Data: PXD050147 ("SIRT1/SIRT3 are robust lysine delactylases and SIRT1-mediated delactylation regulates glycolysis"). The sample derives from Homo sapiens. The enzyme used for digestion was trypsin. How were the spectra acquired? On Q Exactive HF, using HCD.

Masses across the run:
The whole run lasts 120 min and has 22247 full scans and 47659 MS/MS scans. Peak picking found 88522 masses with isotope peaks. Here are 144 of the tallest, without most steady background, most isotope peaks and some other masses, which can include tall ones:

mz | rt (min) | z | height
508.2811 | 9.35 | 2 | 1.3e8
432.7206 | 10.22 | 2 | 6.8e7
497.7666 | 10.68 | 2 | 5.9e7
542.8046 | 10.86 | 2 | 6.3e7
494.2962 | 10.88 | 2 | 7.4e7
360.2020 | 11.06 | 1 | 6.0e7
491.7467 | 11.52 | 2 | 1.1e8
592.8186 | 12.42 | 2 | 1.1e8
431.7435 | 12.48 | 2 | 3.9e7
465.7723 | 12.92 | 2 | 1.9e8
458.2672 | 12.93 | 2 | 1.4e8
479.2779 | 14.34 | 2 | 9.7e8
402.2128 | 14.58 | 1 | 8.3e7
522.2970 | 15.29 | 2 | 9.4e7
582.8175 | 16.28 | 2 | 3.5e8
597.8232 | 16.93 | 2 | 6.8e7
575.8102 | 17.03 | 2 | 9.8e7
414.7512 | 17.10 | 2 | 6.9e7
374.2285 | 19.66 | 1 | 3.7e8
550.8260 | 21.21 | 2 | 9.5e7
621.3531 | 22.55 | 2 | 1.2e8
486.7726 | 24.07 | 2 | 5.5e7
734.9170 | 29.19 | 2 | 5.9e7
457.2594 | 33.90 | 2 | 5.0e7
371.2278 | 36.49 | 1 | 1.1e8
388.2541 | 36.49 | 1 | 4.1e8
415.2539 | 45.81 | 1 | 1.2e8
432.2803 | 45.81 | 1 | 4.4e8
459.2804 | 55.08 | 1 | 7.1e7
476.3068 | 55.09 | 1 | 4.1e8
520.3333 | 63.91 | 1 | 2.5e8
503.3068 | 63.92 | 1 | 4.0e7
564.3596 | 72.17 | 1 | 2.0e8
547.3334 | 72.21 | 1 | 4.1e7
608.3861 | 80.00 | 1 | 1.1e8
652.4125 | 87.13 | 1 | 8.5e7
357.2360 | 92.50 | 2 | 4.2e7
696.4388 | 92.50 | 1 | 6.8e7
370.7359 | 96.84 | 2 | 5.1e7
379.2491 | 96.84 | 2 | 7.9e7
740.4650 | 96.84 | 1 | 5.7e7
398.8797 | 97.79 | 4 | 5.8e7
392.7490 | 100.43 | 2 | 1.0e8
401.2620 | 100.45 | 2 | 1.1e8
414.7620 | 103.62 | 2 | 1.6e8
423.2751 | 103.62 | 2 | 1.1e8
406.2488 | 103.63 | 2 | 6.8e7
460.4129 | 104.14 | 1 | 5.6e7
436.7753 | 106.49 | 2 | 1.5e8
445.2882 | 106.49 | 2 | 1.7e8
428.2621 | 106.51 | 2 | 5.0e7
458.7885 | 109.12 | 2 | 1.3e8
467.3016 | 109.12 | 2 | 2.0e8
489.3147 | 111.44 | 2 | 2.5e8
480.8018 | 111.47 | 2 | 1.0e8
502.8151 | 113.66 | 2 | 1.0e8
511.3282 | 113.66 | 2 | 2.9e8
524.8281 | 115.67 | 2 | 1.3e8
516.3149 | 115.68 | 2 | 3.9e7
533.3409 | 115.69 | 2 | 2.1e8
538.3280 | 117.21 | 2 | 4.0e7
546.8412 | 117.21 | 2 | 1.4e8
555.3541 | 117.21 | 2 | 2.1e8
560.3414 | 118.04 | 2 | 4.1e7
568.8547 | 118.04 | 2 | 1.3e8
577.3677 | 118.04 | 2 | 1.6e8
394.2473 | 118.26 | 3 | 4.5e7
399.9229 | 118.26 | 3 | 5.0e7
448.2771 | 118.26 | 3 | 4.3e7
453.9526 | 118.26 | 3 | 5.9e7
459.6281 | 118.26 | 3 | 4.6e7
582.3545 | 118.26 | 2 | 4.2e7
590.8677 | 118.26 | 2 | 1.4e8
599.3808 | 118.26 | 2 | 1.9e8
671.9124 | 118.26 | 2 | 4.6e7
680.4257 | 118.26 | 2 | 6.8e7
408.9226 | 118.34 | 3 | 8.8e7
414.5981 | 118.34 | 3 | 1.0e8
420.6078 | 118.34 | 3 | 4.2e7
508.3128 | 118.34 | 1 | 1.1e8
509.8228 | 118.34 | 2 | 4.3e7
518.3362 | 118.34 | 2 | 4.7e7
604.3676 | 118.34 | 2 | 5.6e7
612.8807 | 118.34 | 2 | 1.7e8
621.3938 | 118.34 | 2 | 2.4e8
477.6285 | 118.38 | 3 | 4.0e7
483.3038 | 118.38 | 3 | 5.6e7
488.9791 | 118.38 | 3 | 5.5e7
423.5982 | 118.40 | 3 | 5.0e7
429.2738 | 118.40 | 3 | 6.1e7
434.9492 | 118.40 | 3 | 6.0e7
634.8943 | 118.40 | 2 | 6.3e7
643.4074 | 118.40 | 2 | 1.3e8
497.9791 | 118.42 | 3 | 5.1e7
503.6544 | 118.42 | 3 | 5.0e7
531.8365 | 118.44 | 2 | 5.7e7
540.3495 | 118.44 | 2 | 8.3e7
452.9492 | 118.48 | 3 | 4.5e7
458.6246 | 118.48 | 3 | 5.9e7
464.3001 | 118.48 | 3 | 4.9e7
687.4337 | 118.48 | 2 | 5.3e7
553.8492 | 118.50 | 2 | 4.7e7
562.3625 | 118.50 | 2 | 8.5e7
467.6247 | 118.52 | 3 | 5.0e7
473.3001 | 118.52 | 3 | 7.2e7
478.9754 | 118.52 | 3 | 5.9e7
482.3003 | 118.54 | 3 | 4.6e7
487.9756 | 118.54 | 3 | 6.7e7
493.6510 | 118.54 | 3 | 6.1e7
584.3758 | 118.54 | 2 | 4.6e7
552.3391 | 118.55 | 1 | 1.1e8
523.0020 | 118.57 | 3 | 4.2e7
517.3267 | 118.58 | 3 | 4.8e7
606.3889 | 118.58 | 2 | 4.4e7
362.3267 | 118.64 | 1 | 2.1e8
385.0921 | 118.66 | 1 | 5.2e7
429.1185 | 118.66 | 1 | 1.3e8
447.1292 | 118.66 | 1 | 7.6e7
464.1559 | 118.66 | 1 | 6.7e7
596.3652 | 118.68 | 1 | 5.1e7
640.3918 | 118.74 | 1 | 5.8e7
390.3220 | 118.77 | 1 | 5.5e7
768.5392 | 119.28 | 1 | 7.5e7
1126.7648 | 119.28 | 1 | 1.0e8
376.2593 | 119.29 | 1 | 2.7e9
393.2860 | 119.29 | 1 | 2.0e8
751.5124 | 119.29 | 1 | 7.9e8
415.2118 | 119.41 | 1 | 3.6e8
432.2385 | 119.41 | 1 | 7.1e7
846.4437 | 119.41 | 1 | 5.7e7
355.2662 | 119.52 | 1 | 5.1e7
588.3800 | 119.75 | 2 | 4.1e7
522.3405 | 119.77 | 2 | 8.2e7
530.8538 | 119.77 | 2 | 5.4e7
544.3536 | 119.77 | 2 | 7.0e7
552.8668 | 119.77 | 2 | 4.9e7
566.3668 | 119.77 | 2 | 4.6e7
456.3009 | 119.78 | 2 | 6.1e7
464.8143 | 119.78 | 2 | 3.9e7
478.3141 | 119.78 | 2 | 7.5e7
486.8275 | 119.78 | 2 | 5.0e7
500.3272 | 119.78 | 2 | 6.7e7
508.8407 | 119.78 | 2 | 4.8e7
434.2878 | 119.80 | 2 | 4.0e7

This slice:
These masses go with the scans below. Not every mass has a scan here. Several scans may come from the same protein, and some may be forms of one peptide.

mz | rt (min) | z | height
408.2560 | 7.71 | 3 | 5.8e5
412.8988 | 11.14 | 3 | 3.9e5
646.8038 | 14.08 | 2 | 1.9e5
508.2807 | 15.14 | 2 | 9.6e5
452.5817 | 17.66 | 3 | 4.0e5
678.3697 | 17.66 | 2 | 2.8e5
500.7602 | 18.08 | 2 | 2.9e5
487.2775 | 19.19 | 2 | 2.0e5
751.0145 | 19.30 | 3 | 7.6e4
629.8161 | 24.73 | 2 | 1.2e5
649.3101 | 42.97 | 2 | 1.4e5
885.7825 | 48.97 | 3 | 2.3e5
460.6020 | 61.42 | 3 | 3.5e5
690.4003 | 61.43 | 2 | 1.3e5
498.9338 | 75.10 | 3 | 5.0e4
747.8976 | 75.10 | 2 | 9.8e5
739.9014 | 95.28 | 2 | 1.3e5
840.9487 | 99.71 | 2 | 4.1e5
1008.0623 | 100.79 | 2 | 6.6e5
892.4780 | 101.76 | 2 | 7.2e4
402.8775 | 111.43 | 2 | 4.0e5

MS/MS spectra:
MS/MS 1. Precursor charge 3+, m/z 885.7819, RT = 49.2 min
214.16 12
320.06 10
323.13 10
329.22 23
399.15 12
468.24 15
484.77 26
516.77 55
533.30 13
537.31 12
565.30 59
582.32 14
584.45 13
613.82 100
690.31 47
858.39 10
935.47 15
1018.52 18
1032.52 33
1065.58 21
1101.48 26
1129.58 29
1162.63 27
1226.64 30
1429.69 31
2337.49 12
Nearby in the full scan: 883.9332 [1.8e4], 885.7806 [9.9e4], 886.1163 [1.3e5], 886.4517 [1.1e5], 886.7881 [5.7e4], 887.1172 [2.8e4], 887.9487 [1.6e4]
Candidates:
* K[+72.0211]KPPPPDADPANEPPPPGPM[+15.9949]PPAPR: long shot, 25%
* KK[+72.0211]PPPPDADPANEPPPPGPM[+15.9949]PPAPR: long shot, 15%
* something unlisted: toss-up, 60%
These differ only in where the modification sits.
From: OTU domain-containing protein 5 (OTUD5, Q96G74), if the peptide is right
What each peak is (first sequence):
214.16 12 n/a
320.06 10 n/a
323.13 10 n/a
329.22 23 b2
399.15 12 internal-PDAD
468.24 15 y9(2+)
484.77 26 y10-64(2+)
516.77 55 y10(2+)
533.30 13 y11-64(2+)
537.31 12 y5
565.30 59 y11(2+)
582.32 14 n/a
584.45 13 n/a
613.82 100 y12(2+)
690.31 47 n/a
858.39 10 n/a
935.47 15 y9
1018.52 18 b9
1032.52 33 y10
1065.58 21 y11-64
1101.48 26 n/a
1129.58 29 y11
1162.63 27 n/a
1226.64 30 y12
1429.69 31 b13
2337.49 12 n/a

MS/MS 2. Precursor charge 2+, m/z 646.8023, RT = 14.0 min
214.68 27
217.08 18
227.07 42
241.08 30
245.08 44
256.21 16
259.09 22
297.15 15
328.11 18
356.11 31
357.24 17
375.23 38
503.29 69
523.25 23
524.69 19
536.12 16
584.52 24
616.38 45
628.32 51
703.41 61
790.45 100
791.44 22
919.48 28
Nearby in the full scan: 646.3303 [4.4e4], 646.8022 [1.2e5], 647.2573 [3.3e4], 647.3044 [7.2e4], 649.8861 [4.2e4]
Candidates:
* EDEESSIQK[+72.0211]R: very likely, 90%
From: Chromodomain-helicase-DNA-binding protein 8 (CHD8, Q9HCK8)
What each peak is:
214.68 27 n/a
217.08 18 a2
227.07 42 b2-18
241.08 30 internal-EE-18
245.08 44 b2
256.21 16 n/a
259.09 22 internal-EE
297.15 15 n/a
328.11 18 n/a
356.11 31 b3-18
357.24 17 n/a
375.23 38 y2
503.29 69 y3
523.25 23 n/a
524.69 19 n/a
536.12 16 n/a
584.52 24 n/a
616.38 45 y4
628.32 51 n/a
703.41 61 y5
790.45 100 y6
791.44 22 n/a
919.48 28 y7

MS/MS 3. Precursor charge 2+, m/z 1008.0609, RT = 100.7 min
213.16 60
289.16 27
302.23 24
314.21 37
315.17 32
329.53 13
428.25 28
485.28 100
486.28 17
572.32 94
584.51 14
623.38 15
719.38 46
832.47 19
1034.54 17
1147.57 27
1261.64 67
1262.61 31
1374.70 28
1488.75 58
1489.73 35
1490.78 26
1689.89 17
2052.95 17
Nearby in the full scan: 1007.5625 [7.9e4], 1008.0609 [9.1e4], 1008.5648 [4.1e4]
Candidates:
* LVLK[+72.0211]NLNNSNLFSPVNR selected as M+1: very likely, 90%
From: Nuclear pore complex protein Nup98-Nup96 (NUP98, P52948)
What each peak is:
213.16 60 b2
289.16 27 y2
302.23 24 n/a
314.21 37 internal-LK[+72.0211]
315.17 32 internal-K[+72.0211]N
329.53 13 n/a
428.25 28 internal-LK[+72.0211]N
485.28 100 y4
486.28 17 n/a
572.32 94 y5
584.51 14 n/a
623.38 15 b5-17
719.38 46 y6
832.47 19 y7
1034.54 17 n/a
1147.57 27 y10
1261.64 67 y11
1262.61 31 n/a
1374.70 28 y12
1488.75 58 y13
1489.73 35 n/a
1490.78 26 n/a
1689.89 17 n/a
2052.95 17 n/a

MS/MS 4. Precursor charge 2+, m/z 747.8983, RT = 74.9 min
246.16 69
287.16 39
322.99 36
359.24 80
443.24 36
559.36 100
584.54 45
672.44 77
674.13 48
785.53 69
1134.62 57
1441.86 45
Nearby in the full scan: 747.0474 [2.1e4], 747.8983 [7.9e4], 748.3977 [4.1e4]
Candidates:
* ATSTSDM[+15.9949]LLK[+72.0211]LAR: very likely, 90%
From: Pre-mRNA-splicing factor RBM22 (RBM22, Q9NW64)
What each peak is:
246.16 69 y2
287.16 39 n/a
322.99 36 n/a
359.24 80 y3
443.24 36 n/a
559.36 100 y4
584.54 45 n/a
672.44 77 y5
674.13 48 n/a
785.53 69 y6
1134.62 57 y9
1441.86 45 n/a

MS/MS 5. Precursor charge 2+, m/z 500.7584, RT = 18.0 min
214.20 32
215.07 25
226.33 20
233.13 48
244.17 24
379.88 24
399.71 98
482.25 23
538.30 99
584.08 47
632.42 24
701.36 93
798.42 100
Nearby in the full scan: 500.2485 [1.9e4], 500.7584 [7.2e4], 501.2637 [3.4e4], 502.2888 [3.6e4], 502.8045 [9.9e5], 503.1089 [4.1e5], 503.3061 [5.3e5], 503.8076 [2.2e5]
Candidates:
* TTPYYK[+72.0211]R: very likely, 90%
From: Pre-mRNA-splicing factor RBM22 (RBM22, Q9NW64)
What each peak is:
214.20 32 n/a
215.07 25 n/a
226.33 20 n/a
233.13 48 n/a
244.17 24 n/a
379.88 24 n/a
399.71 98 y5(2+)
482.25 23 n/a
538.30 99 y3
584.08 47 n/a
632.42 24 n/a
701.36 93 y4
798.42 100 y5

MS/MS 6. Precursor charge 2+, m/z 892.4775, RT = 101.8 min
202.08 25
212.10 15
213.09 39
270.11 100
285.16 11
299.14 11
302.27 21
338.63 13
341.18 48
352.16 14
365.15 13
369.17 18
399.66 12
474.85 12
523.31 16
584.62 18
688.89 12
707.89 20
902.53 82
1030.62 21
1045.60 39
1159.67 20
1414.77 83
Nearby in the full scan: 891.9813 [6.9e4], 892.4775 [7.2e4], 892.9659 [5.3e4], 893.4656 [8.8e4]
Candidates:
* DPGVPNSAPFK[+72.0211]EALLR selected as M+1: toss-up, 40%
* something unlisted: toss-up, 60%
From: Guanine nucleotide-binding protein-like 3 (GNL3, Q9BVP2), if the peptide is right
What each peak is:
202.08 25 internal-NS
212.10 15 internal-PN
213.09 39 b2
270.11 100 b3
285.16 11 n/a
299.14 11 internal-PNS
302.27 21 n/a
338.63 13 n/a
341.18 48 a4
352.16 14 n/a
365.15 13 n/a
369.17 18 b4
399.66 12 n/a
474.85 12 n/a
523.31 16 y8(2+)
584.62 18 n/a
688.89 12 n/a
707.89 20 y12(2+)
902.53 82 n/a
1030.62 21 n/a
1045.60 39 y8
1159.67 20 n/a
1414.77 83 y12

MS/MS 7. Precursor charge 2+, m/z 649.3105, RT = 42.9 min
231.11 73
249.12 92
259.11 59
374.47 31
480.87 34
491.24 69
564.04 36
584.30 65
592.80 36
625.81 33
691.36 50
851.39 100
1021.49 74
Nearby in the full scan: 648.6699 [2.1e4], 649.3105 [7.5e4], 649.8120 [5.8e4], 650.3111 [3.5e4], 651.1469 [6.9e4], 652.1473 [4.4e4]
Candidates:
* EFGLC[+57.0215]K[+72.0211]TENK: toss-up, 40%
* something unlisted: toss-up, 60%
From: Guanine nucleotide-binding protein-like 3 (GNL3, Q9BVP2), if the peptide is right
What each peak is:
231.11 73 n/a
249.12 92 a2
259.11 59 b2-18
374.47 31 n/a
480.87 34 n/a
491.24 69 y4
564.04 36 n/a
584.30 65 n/a
592.80 36 n/a
625.81 33 n/a
691.36 50 y5
851.39 100 y6
1021.49 74 y8

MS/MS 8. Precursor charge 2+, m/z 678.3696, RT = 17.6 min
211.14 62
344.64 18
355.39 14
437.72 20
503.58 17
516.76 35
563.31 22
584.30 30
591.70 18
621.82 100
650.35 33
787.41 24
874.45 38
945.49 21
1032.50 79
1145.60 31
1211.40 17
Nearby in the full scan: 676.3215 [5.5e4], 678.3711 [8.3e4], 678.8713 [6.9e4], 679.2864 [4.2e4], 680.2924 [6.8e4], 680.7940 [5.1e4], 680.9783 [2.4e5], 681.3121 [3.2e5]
Candidates:
* LPISASHSSK[+72.0211]TR: very likely, 85%
* something unlisted: long shot, 15%
From: Nuclear pore complex protein Nup98-Nup96 (NUP98, P52948)
What each peak is:
211.14 62 b2
344.64 18 n/a
355.39 14 n/a
437.72 20 y7(2+)
503.58 17 n/a
516.76 35 y9(2+)
563.31 22 y4
584.30 30 n/a
591.70 18 n/a
621.82 100 y11(2+)
650.35 33 y5
787.41 24 y6
874.45 38 y7
945.49 21 y8
1032.50 79 y9
1145.60 31 y10
1211.40 17 n/a

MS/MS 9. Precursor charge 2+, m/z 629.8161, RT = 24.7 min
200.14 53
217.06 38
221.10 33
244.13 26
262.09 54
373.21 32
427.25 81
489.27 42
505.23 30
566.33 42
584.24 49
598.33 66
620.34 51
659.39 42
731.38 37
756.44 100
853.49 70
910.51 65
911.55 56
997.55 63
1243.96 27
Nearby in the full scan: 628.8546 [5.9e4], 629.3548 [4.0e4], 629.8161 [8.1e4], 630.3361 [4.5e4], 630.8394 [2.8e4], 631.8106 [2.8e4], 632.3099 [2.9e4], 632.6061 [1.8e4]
Candidates:
* M[+15.9949]NSGPPGLGGK[+72.0211]R: very likely, 90%
From: Ribosome biogenesis regulatory protein homolog (RRS1, Q15050)
What each peak is:
200.14 53 n/a
217.06 38 n/a
221.10 33 n/a
244.13 26 n/a
262.09 54 b2
373.21 32 n/a
427.25 81 y8(2+)
489.27 42 y4
505.23 30 n/a
566.33 42 n/a
584.24 49 n/a
598.33 66 n/a
620.34 51 n/a
659.39 42 y6
731.38 37 n/a
756.44 100 y7
853.49 70 y8
910.51 65 y9
911.55 56 n/a
997.55 63 y10
1243.96 27 n/a

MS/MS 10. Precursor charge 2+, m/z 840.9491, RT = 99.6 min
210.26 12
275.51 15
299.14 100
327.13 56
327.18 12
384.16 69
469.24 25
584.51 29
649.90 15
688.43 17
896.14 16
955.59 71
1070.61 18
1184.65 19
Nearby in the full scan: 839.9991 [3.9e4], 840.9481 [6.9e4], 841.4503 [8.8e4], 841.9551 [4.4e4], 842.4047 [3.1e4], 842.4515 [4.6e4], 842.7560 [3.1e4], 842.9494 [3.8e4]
Candidates:
* YYGINDPVADK[+72.0211]LLK: toss-up, 40%
* something unlisted: toss-up, 60%
From: Pre-mRNA-splicing factor RBM22 (RBM22, Q9NW64), if the peptide is right
What each peak is:
210.26 12 n/a
275.51 15 n/a
299.14 100 a2
327.13 56 b2
327.18 12 n/a
384.16 69 b3
469.24 25 n/a
584.51 29 n/a
649.90 15 n/a
688.43 17 y5
896.14 16 n/a
955.59 71 y8
1070.61 18 y9
1184.65 19 y10

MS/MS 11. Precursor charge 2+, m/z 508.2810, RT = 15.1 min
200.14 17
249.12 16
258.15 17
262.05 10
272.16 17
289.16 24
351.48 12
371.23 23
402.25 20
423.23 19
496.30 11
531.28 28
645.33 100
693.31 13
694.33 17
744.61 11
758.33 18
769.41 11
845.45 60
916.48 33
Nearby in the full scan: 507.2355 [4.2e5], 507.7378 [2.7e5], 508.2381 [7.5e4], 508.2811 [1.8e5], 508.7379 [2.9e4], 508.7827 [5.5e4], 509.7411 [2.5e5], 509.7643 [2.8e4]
Candidates:
* VAK[+72.0211]NELNR: very likely, 90%
From: Ribosome biogenesis regulatory protein homolog (RRS1, Q15050)
What each peak is:
200.14 17 n/a
249.12 16 n/a
258.15 17 n/a
262.05 10 n/a
272.16 17 internal-AK[+72.0211]
289.16 24 y2
351.48 12 n/a
371.23 23 b3
402.25 20 y3
423.23 19 y6(2+)
496.30 11 n/a
531.28 28 y4
645.33 100 y5
693.31 13 n/a
694.33 17 n/a
744.61 11 n/a
758.33 18 n/a
769.41 11 n/a
845.45 60 y6
916.48 33 y7

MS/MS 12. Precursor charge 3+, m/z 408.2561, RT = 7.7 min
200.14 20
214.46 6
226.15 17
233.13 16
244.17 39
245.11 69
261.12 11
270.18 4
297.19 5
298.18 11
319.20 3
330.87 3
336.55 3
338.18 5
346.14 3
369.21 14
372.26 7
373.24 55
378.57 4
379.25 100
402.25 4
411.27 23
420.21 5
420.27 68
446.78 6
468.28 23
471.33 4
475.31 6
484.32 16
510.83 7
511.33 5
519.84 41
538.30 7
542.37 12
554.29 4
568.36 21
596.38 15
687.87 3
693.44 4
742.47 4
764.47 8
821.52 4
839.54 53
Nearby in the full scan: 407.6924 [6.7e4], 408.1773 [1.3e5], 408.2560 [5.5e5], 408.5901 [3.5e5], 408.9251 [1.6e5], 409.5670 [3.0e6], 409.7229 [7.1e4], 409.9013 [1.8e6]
Candidates:
* SPAKPK[+72.0211]AVKPK: likely, 75%
* something unlisted: long shot, 25%
From: Histone H1.5 (H1-5, P16401), if the peptide is right
What each peak is:
200.14 20 n/a
214.46 6 n/a
226.15 17 y2-18
233.13 16 n/a
244.17 39 y2
245.11 69 n/a
261.12 11 n/a
270.18 4 n/a
297.19 5 internal-PAK
298.18 11 n/a
319.20 3 n/a
330.87 3 n/a
336.55 3 n/a
338.18 5 n/a
346.14 3 n/a
369.21 14 internal-PK[+72.0211]A
372.26 7 y3
373.24 55 n/a
378.57 4 n/a
379.25 100 y10(3+)
402.25 4 precursor-18(3+)
411.27 23 n/a
420.21 5 n/a
420.27 68 y7(2+)
446.78 6 n/a
468.28 23 internal-PK[+72.0211]AV
471.33 4 y4
475.31 6 n/a
484.32 16 y8(2+)
510.83 7 n/a
511.33 5 y9-17(2+)
519.84 41 y9(2+)
538.30 7 n/a
542.37 12 y5
554.29 4 n/a
568.36 21 y10(2+)
596.38 15 n/a
687.87 3 n/a
693.44 4 n/a
742.47 4 n/a
764.47 8 n/a
821.52 4 n/a
839.54 53 y7

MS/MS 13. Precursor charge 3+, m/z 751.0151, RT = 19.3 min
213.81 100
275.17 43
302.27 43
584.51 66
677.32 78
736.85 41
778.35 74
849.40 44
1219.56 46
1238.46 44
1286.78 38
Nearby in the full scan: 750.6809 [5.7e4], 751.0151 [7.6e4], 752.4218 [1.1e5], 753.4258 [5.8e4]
Candidates:
* LM[+15.9949]ELHGEGSSSGK[+72.0211]ATGDETGAK selected as M+1: toss-up, 40%
* something unlisted: toss-up, 60%
From: Small ribosomal subunit protein eS1 (RPS3A, P61247), if the peptide is right
What each peak is:
213.81 100 n/a
275.17 43 y3
302.27 43 n/a
584.51 66 n/a
677.32 78 y7
736.85 41 b14(2+)
778.35 74 y8
849.40 44 y9
1219.56 46 n/a
1238.46 44 n/a
1286.78 38 n/a

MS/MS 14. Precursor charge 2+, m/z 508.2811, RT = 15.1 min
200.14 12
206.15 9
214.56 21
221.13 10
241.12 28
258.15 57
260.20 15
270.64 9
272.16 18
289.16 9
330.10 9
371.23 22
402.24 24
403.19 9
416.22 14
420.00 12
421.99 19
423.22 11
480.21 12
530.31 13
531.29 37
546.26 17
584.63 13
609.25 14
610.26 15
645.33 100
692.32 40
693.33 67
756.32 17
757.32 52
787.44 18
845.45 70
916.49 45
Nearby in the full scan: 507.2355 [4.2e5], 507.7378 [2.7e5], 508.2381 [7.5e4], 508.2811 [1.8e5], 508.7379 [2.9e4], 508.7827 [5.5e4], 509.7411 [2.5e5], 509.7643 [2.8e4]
The same precursor as scan 11 and at about the same time. Shared peaks include scan 11's b3, y2, y3, y4, y5, y6, y6(2+) and y7.
Candidates:
* VAK[+72.0211]NELNR: likely, 75%
* something unlisted: long shot, 25%
From: Ribosome biogenesis regulatory protein homolog (RRS1, Q15050), if the peptide is right
What each peak is:
200.14 12 n/a
206.15 9 n/a
214.56 21 n/a
221.13 10 n/a
241.12 28 n/a
258.15 57 n/a
260.20 15 n/a
270.64 9 n/a
272.16 18 n/a
289.16 9 y2
330.10 9 n/a
371.23 22 b3
402.24 24 y3
403.19 9 n/a
416.22 14 n/a
420.00 12 n/a
421.99 19 n/a
423.22 11 y6(2+)
480.21 12 n/a
530.31 13 n/a
531.29 37 y4
546.26 17 n/a
584.63 13 n/a
609.25 14 n/a
610.26 15 n/a
645.33 100 y5
692.32 40 n/a
693.33 67 n/a
756.32 17 n/a
757.32 52 n/a
787.44 18 n/a
845.45 70 y6
916.49 45 y7

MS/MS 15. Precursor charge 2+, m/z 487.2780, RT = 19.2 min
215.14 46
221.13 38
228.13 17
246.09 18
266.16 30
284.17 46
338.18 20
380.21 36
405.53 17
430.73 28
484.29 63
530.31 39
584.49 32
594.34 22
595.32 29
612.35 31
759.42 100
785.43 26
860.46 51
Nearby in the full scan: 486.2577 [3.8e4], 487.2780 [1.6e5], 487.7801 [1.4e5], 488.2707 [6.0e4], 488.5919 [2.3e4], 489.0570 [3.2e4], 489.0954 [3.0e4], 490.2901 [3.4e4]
Candidates:
* LTFQK[+72.0211]HK: very likely, 90%
From: Chromodomain-helicase-DNA-binding protein 8 (CHD8, Q9HCK8)
What each peak is:
215.14 46 b2
221.13 38 n/a
228.13 17 n/a
246.09 18 n/a
266.16 30 y2-18
284.17 46 y2
338.18 20 internal-K[+72.0211]H
380.21 36 y5(2+)
405.53 17 n/a
430.73 28 y6(2+)
484.29 63 y3
530.31 39 n/a
584.49 32 n/a
594.34 22 y4-18
595.32 29 y4-17
612.35 31 y4
759.42 100 y5
785.43 26 n/a
860.46 51 y6

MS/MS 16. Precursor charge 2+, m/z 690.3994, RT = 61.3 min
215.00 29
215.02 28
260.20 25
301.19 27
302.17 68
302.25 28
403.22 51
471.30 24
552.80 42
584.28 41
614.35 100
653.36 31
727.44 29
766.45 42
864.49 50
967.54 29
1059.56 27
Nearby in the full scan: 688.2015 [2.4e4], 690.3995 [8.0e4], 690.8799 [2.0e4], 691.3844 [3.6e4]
Candidates:
* TK[+72.0211]TIHLPEQLK: very likely, 90%
From: Testis-expressed protein 10 (TEX10, Q9NXF1)
What each peak is:
215.00 29 n/a
215.02 28 n/a
260.20 25 y2
301.19 27 n/a
302.17 68 b2
302.25 28 n/a
403.22 51 b3
471.30 24 n/a
552.80 42 n/a
584.28 41 n/a
614.35 100 y5
653.36 31 b5
727.44 29 y6
766.45 42 b6
864.49 50 y7
967.54 29 n/a
1059.56 27 n/a

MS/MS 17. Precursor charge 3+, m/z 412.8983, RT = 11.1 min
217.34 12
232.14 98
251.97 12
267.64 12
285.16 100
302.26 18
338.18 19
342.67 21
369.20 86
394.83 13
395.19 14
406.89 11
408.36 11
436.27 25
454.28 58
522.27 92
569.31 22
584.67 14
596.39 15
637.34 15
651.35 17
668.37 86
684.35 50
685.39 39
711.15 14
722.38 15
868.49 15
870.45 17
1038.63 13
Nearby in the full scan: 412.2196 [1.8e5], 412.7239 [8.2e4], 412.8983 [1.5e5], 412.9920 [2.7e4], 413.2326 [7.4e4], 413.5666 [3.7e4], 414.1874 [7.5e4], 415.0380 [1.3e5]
Candidates:
* RPLSVDK[+72.0211]HGR: very likely, 90%
From: CREB-regulated transcription coactivator 1 (CRTC1, Q6UUV9)
What each peak is:
217.34 12 n/a
232.14 98 y2
251.97 12 n/a
267.64 12 n/a
285.16 100 y4(2+)
302.26 18 n/a
338.18 19 internal-K[+72.0211]H
342.67 21 y5(2+)
369.20 86 y3
394.83 13 n/a
395.19 14 n/a
406.89 11 precursor-18(3+)
408.36 11 n/a
436.27 25 b4-18
454.28 58 b4
522.27 92 n/a
569.31 22 y4
584.67 14 n/a
596.39 15 n/a
637.34 15 n/a
651.35 17 b6-17
668.37 86 b6
684.35 50 y5
685.39 39 n/a
711.15 14 n/a
722.38 15 n/a
868.49 15 b7
870.45 17 y7
1038.63 13 n/a

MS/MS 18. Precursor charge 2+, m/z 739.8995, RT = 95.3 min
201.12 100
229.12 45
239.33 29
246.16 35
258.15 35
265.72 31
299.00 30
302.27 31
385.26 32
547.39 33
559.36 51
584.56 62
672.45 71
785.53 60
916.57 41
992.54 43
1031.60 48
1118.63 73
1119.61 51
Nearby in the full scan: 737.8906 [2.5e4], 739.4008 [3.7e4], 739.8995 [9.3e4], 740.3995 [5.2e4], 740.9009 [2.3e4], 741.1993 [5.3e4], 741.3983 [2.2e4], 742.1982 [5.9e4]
Compared with scan 4, this peptide measures about 16.00 Da lighter. The peaks in common include scan 4's y2, y4, y5 and y6. Shifted by that mass: that scan's y9 to 1118.63.
Candidates:
* ATSTSDMLLK[+72.0211]LAR: likely, 75%
* something unlisted: long shot, 25%
From: Pre-mRNA-splicing factor RBM22 (RBM22, Q9NW64), if the peptide is right
What each peak is:
201.12 100 n/a
229.12 45 n/a
239.33 29 n/a
246.16 35 y2
258.15 35 n/a
265.72 31 n/a
299.00 30 n/a
302.27 31 n/a
385.26 32 n/a
547.39 33 n/a
559.36 51 y4
584.56 62 n/a
672.45 71 y5
785.53 60 y6
916.57 41 y7
992.54 43 n/a
1031.60 48 y8
1118.63 73 y9
1119.61 51 n/a

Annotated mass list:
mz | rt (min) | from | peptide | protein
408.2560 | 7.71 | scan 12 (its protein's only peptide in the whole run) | SPAKPK[+72.0211]AVKPK (uncertain) | H1-5, if the peptide is right (rests on one peptide)
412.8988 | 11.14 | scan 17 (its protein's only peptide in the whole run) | RPLSVDK[+72.0211]HGR | CRTC1 (rests on one peptide)
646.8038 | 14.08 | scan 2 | EDEESSIQK[+72.0211]R | CHD8
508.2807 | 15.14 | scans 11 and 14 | VAK[+72.0211]NELNR | RRS1
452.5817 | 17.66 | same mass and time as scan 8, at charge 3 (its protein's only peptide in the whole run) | LPISASHSSK[+72.0211]TR | NUP98 (rests on one peptide)
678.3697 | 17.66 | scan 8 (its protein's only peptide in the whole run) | LPISASHSSK[+72.0211]TR | NUP98 (rests on one peptide)
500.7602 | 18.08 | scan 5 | TTPYYK[+72.0211]R | RBM22
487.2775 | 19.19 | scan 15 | LTFQK[+72.0211]HK | CHD8
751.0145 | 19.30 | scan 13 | LM[+15.9949]ELHGEGSSSGK[+72.0211]ATGDETGAK selected as M+1 (only a guess) | RPS3A, if the peptide is right
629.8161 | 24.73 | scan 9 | M[+15.9949]NSGPPGLGGK[+72.0211]R | RRS1
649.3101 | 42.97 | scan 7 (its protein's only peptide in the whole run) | EFGLC[+57.0215]K[+72.0211]TENK (only a guess) | GNL3, if the peptide is right (rests on one peptide)
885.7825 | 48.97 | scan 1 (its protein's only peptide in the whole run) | K[+72.0211]KPPPPDADPANEPPPPGPM[+15.9949]PPAPR (only a guess) | OTUD5, if the peptide is right (rests on one peptide)
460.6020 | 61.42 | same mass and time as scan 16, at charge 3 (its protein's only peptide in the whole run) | TK[+72.0211]TIHLPEQLK | TEX10 (rests on one peptide)
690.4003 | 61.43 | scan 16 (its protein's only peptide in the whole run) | TK[+72.0211]TIHLPEQLK | TEX10 (rests on one peptide)
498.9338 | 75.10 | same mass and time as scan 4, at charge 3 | ATSTSDM[+15.9949]LLK[+72.0211]LAR | RBM22
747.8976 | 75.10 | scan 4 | ATSTSDM[+15.9949]LLK[+72.0211]LAR | RBM22
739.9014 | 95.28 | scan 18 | ATSTSDMLLK[+72.0211]LAR (uncertain) | RBM22, if the peptide is right
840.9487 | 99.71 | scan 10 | YYGINDPVADK[+72.0211]LLK (only a guess) | RBM22, if the peptide is right
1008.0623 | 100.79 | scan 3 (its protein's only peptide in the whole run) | LVLK[+72.0211]NLNNSNLFSPVNR selected as M+1 | NUP98 (rests on one peptide)
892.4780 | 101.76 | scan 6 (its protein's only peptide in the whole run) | DPGVPNSAPFK[+72.0211]EALLR selected as M+1 (only a guess) | GNL3, if the peptide is right (rests on one peptide)
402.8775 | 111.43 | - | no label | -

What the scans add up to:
- Scans 2 and 15: 2 peptides of Chromodomain-helicase-DNA-binding protein 8 (CHD8, Q9HCK8). These scans cover residues 565-574 and 2263-2269 of its 2581 residues.
- Scans 3 and 8: 2 peptides of Nuclear pore complex protein Nup98-Nup96 (NUP98, P52948). These scans cover residues 600-616 and 1031-1042 of its 1817 residues.
- Scans 4 and 5: 2 peptides of Pre-mRNA-splicing factor RBM22 (RBM22, Q9NW64). These scans cover residues 140-159 of its 420 residues. Scans 10 and 18 may belong here too.
- Scans 9 and 11: 2 peptides of Ribosome biogenesis regulatory protein homolog (RRS1, Q15050). These scans cover residues 182-189 and 342-353 of its 365 residues. Scan 14 may belong here too.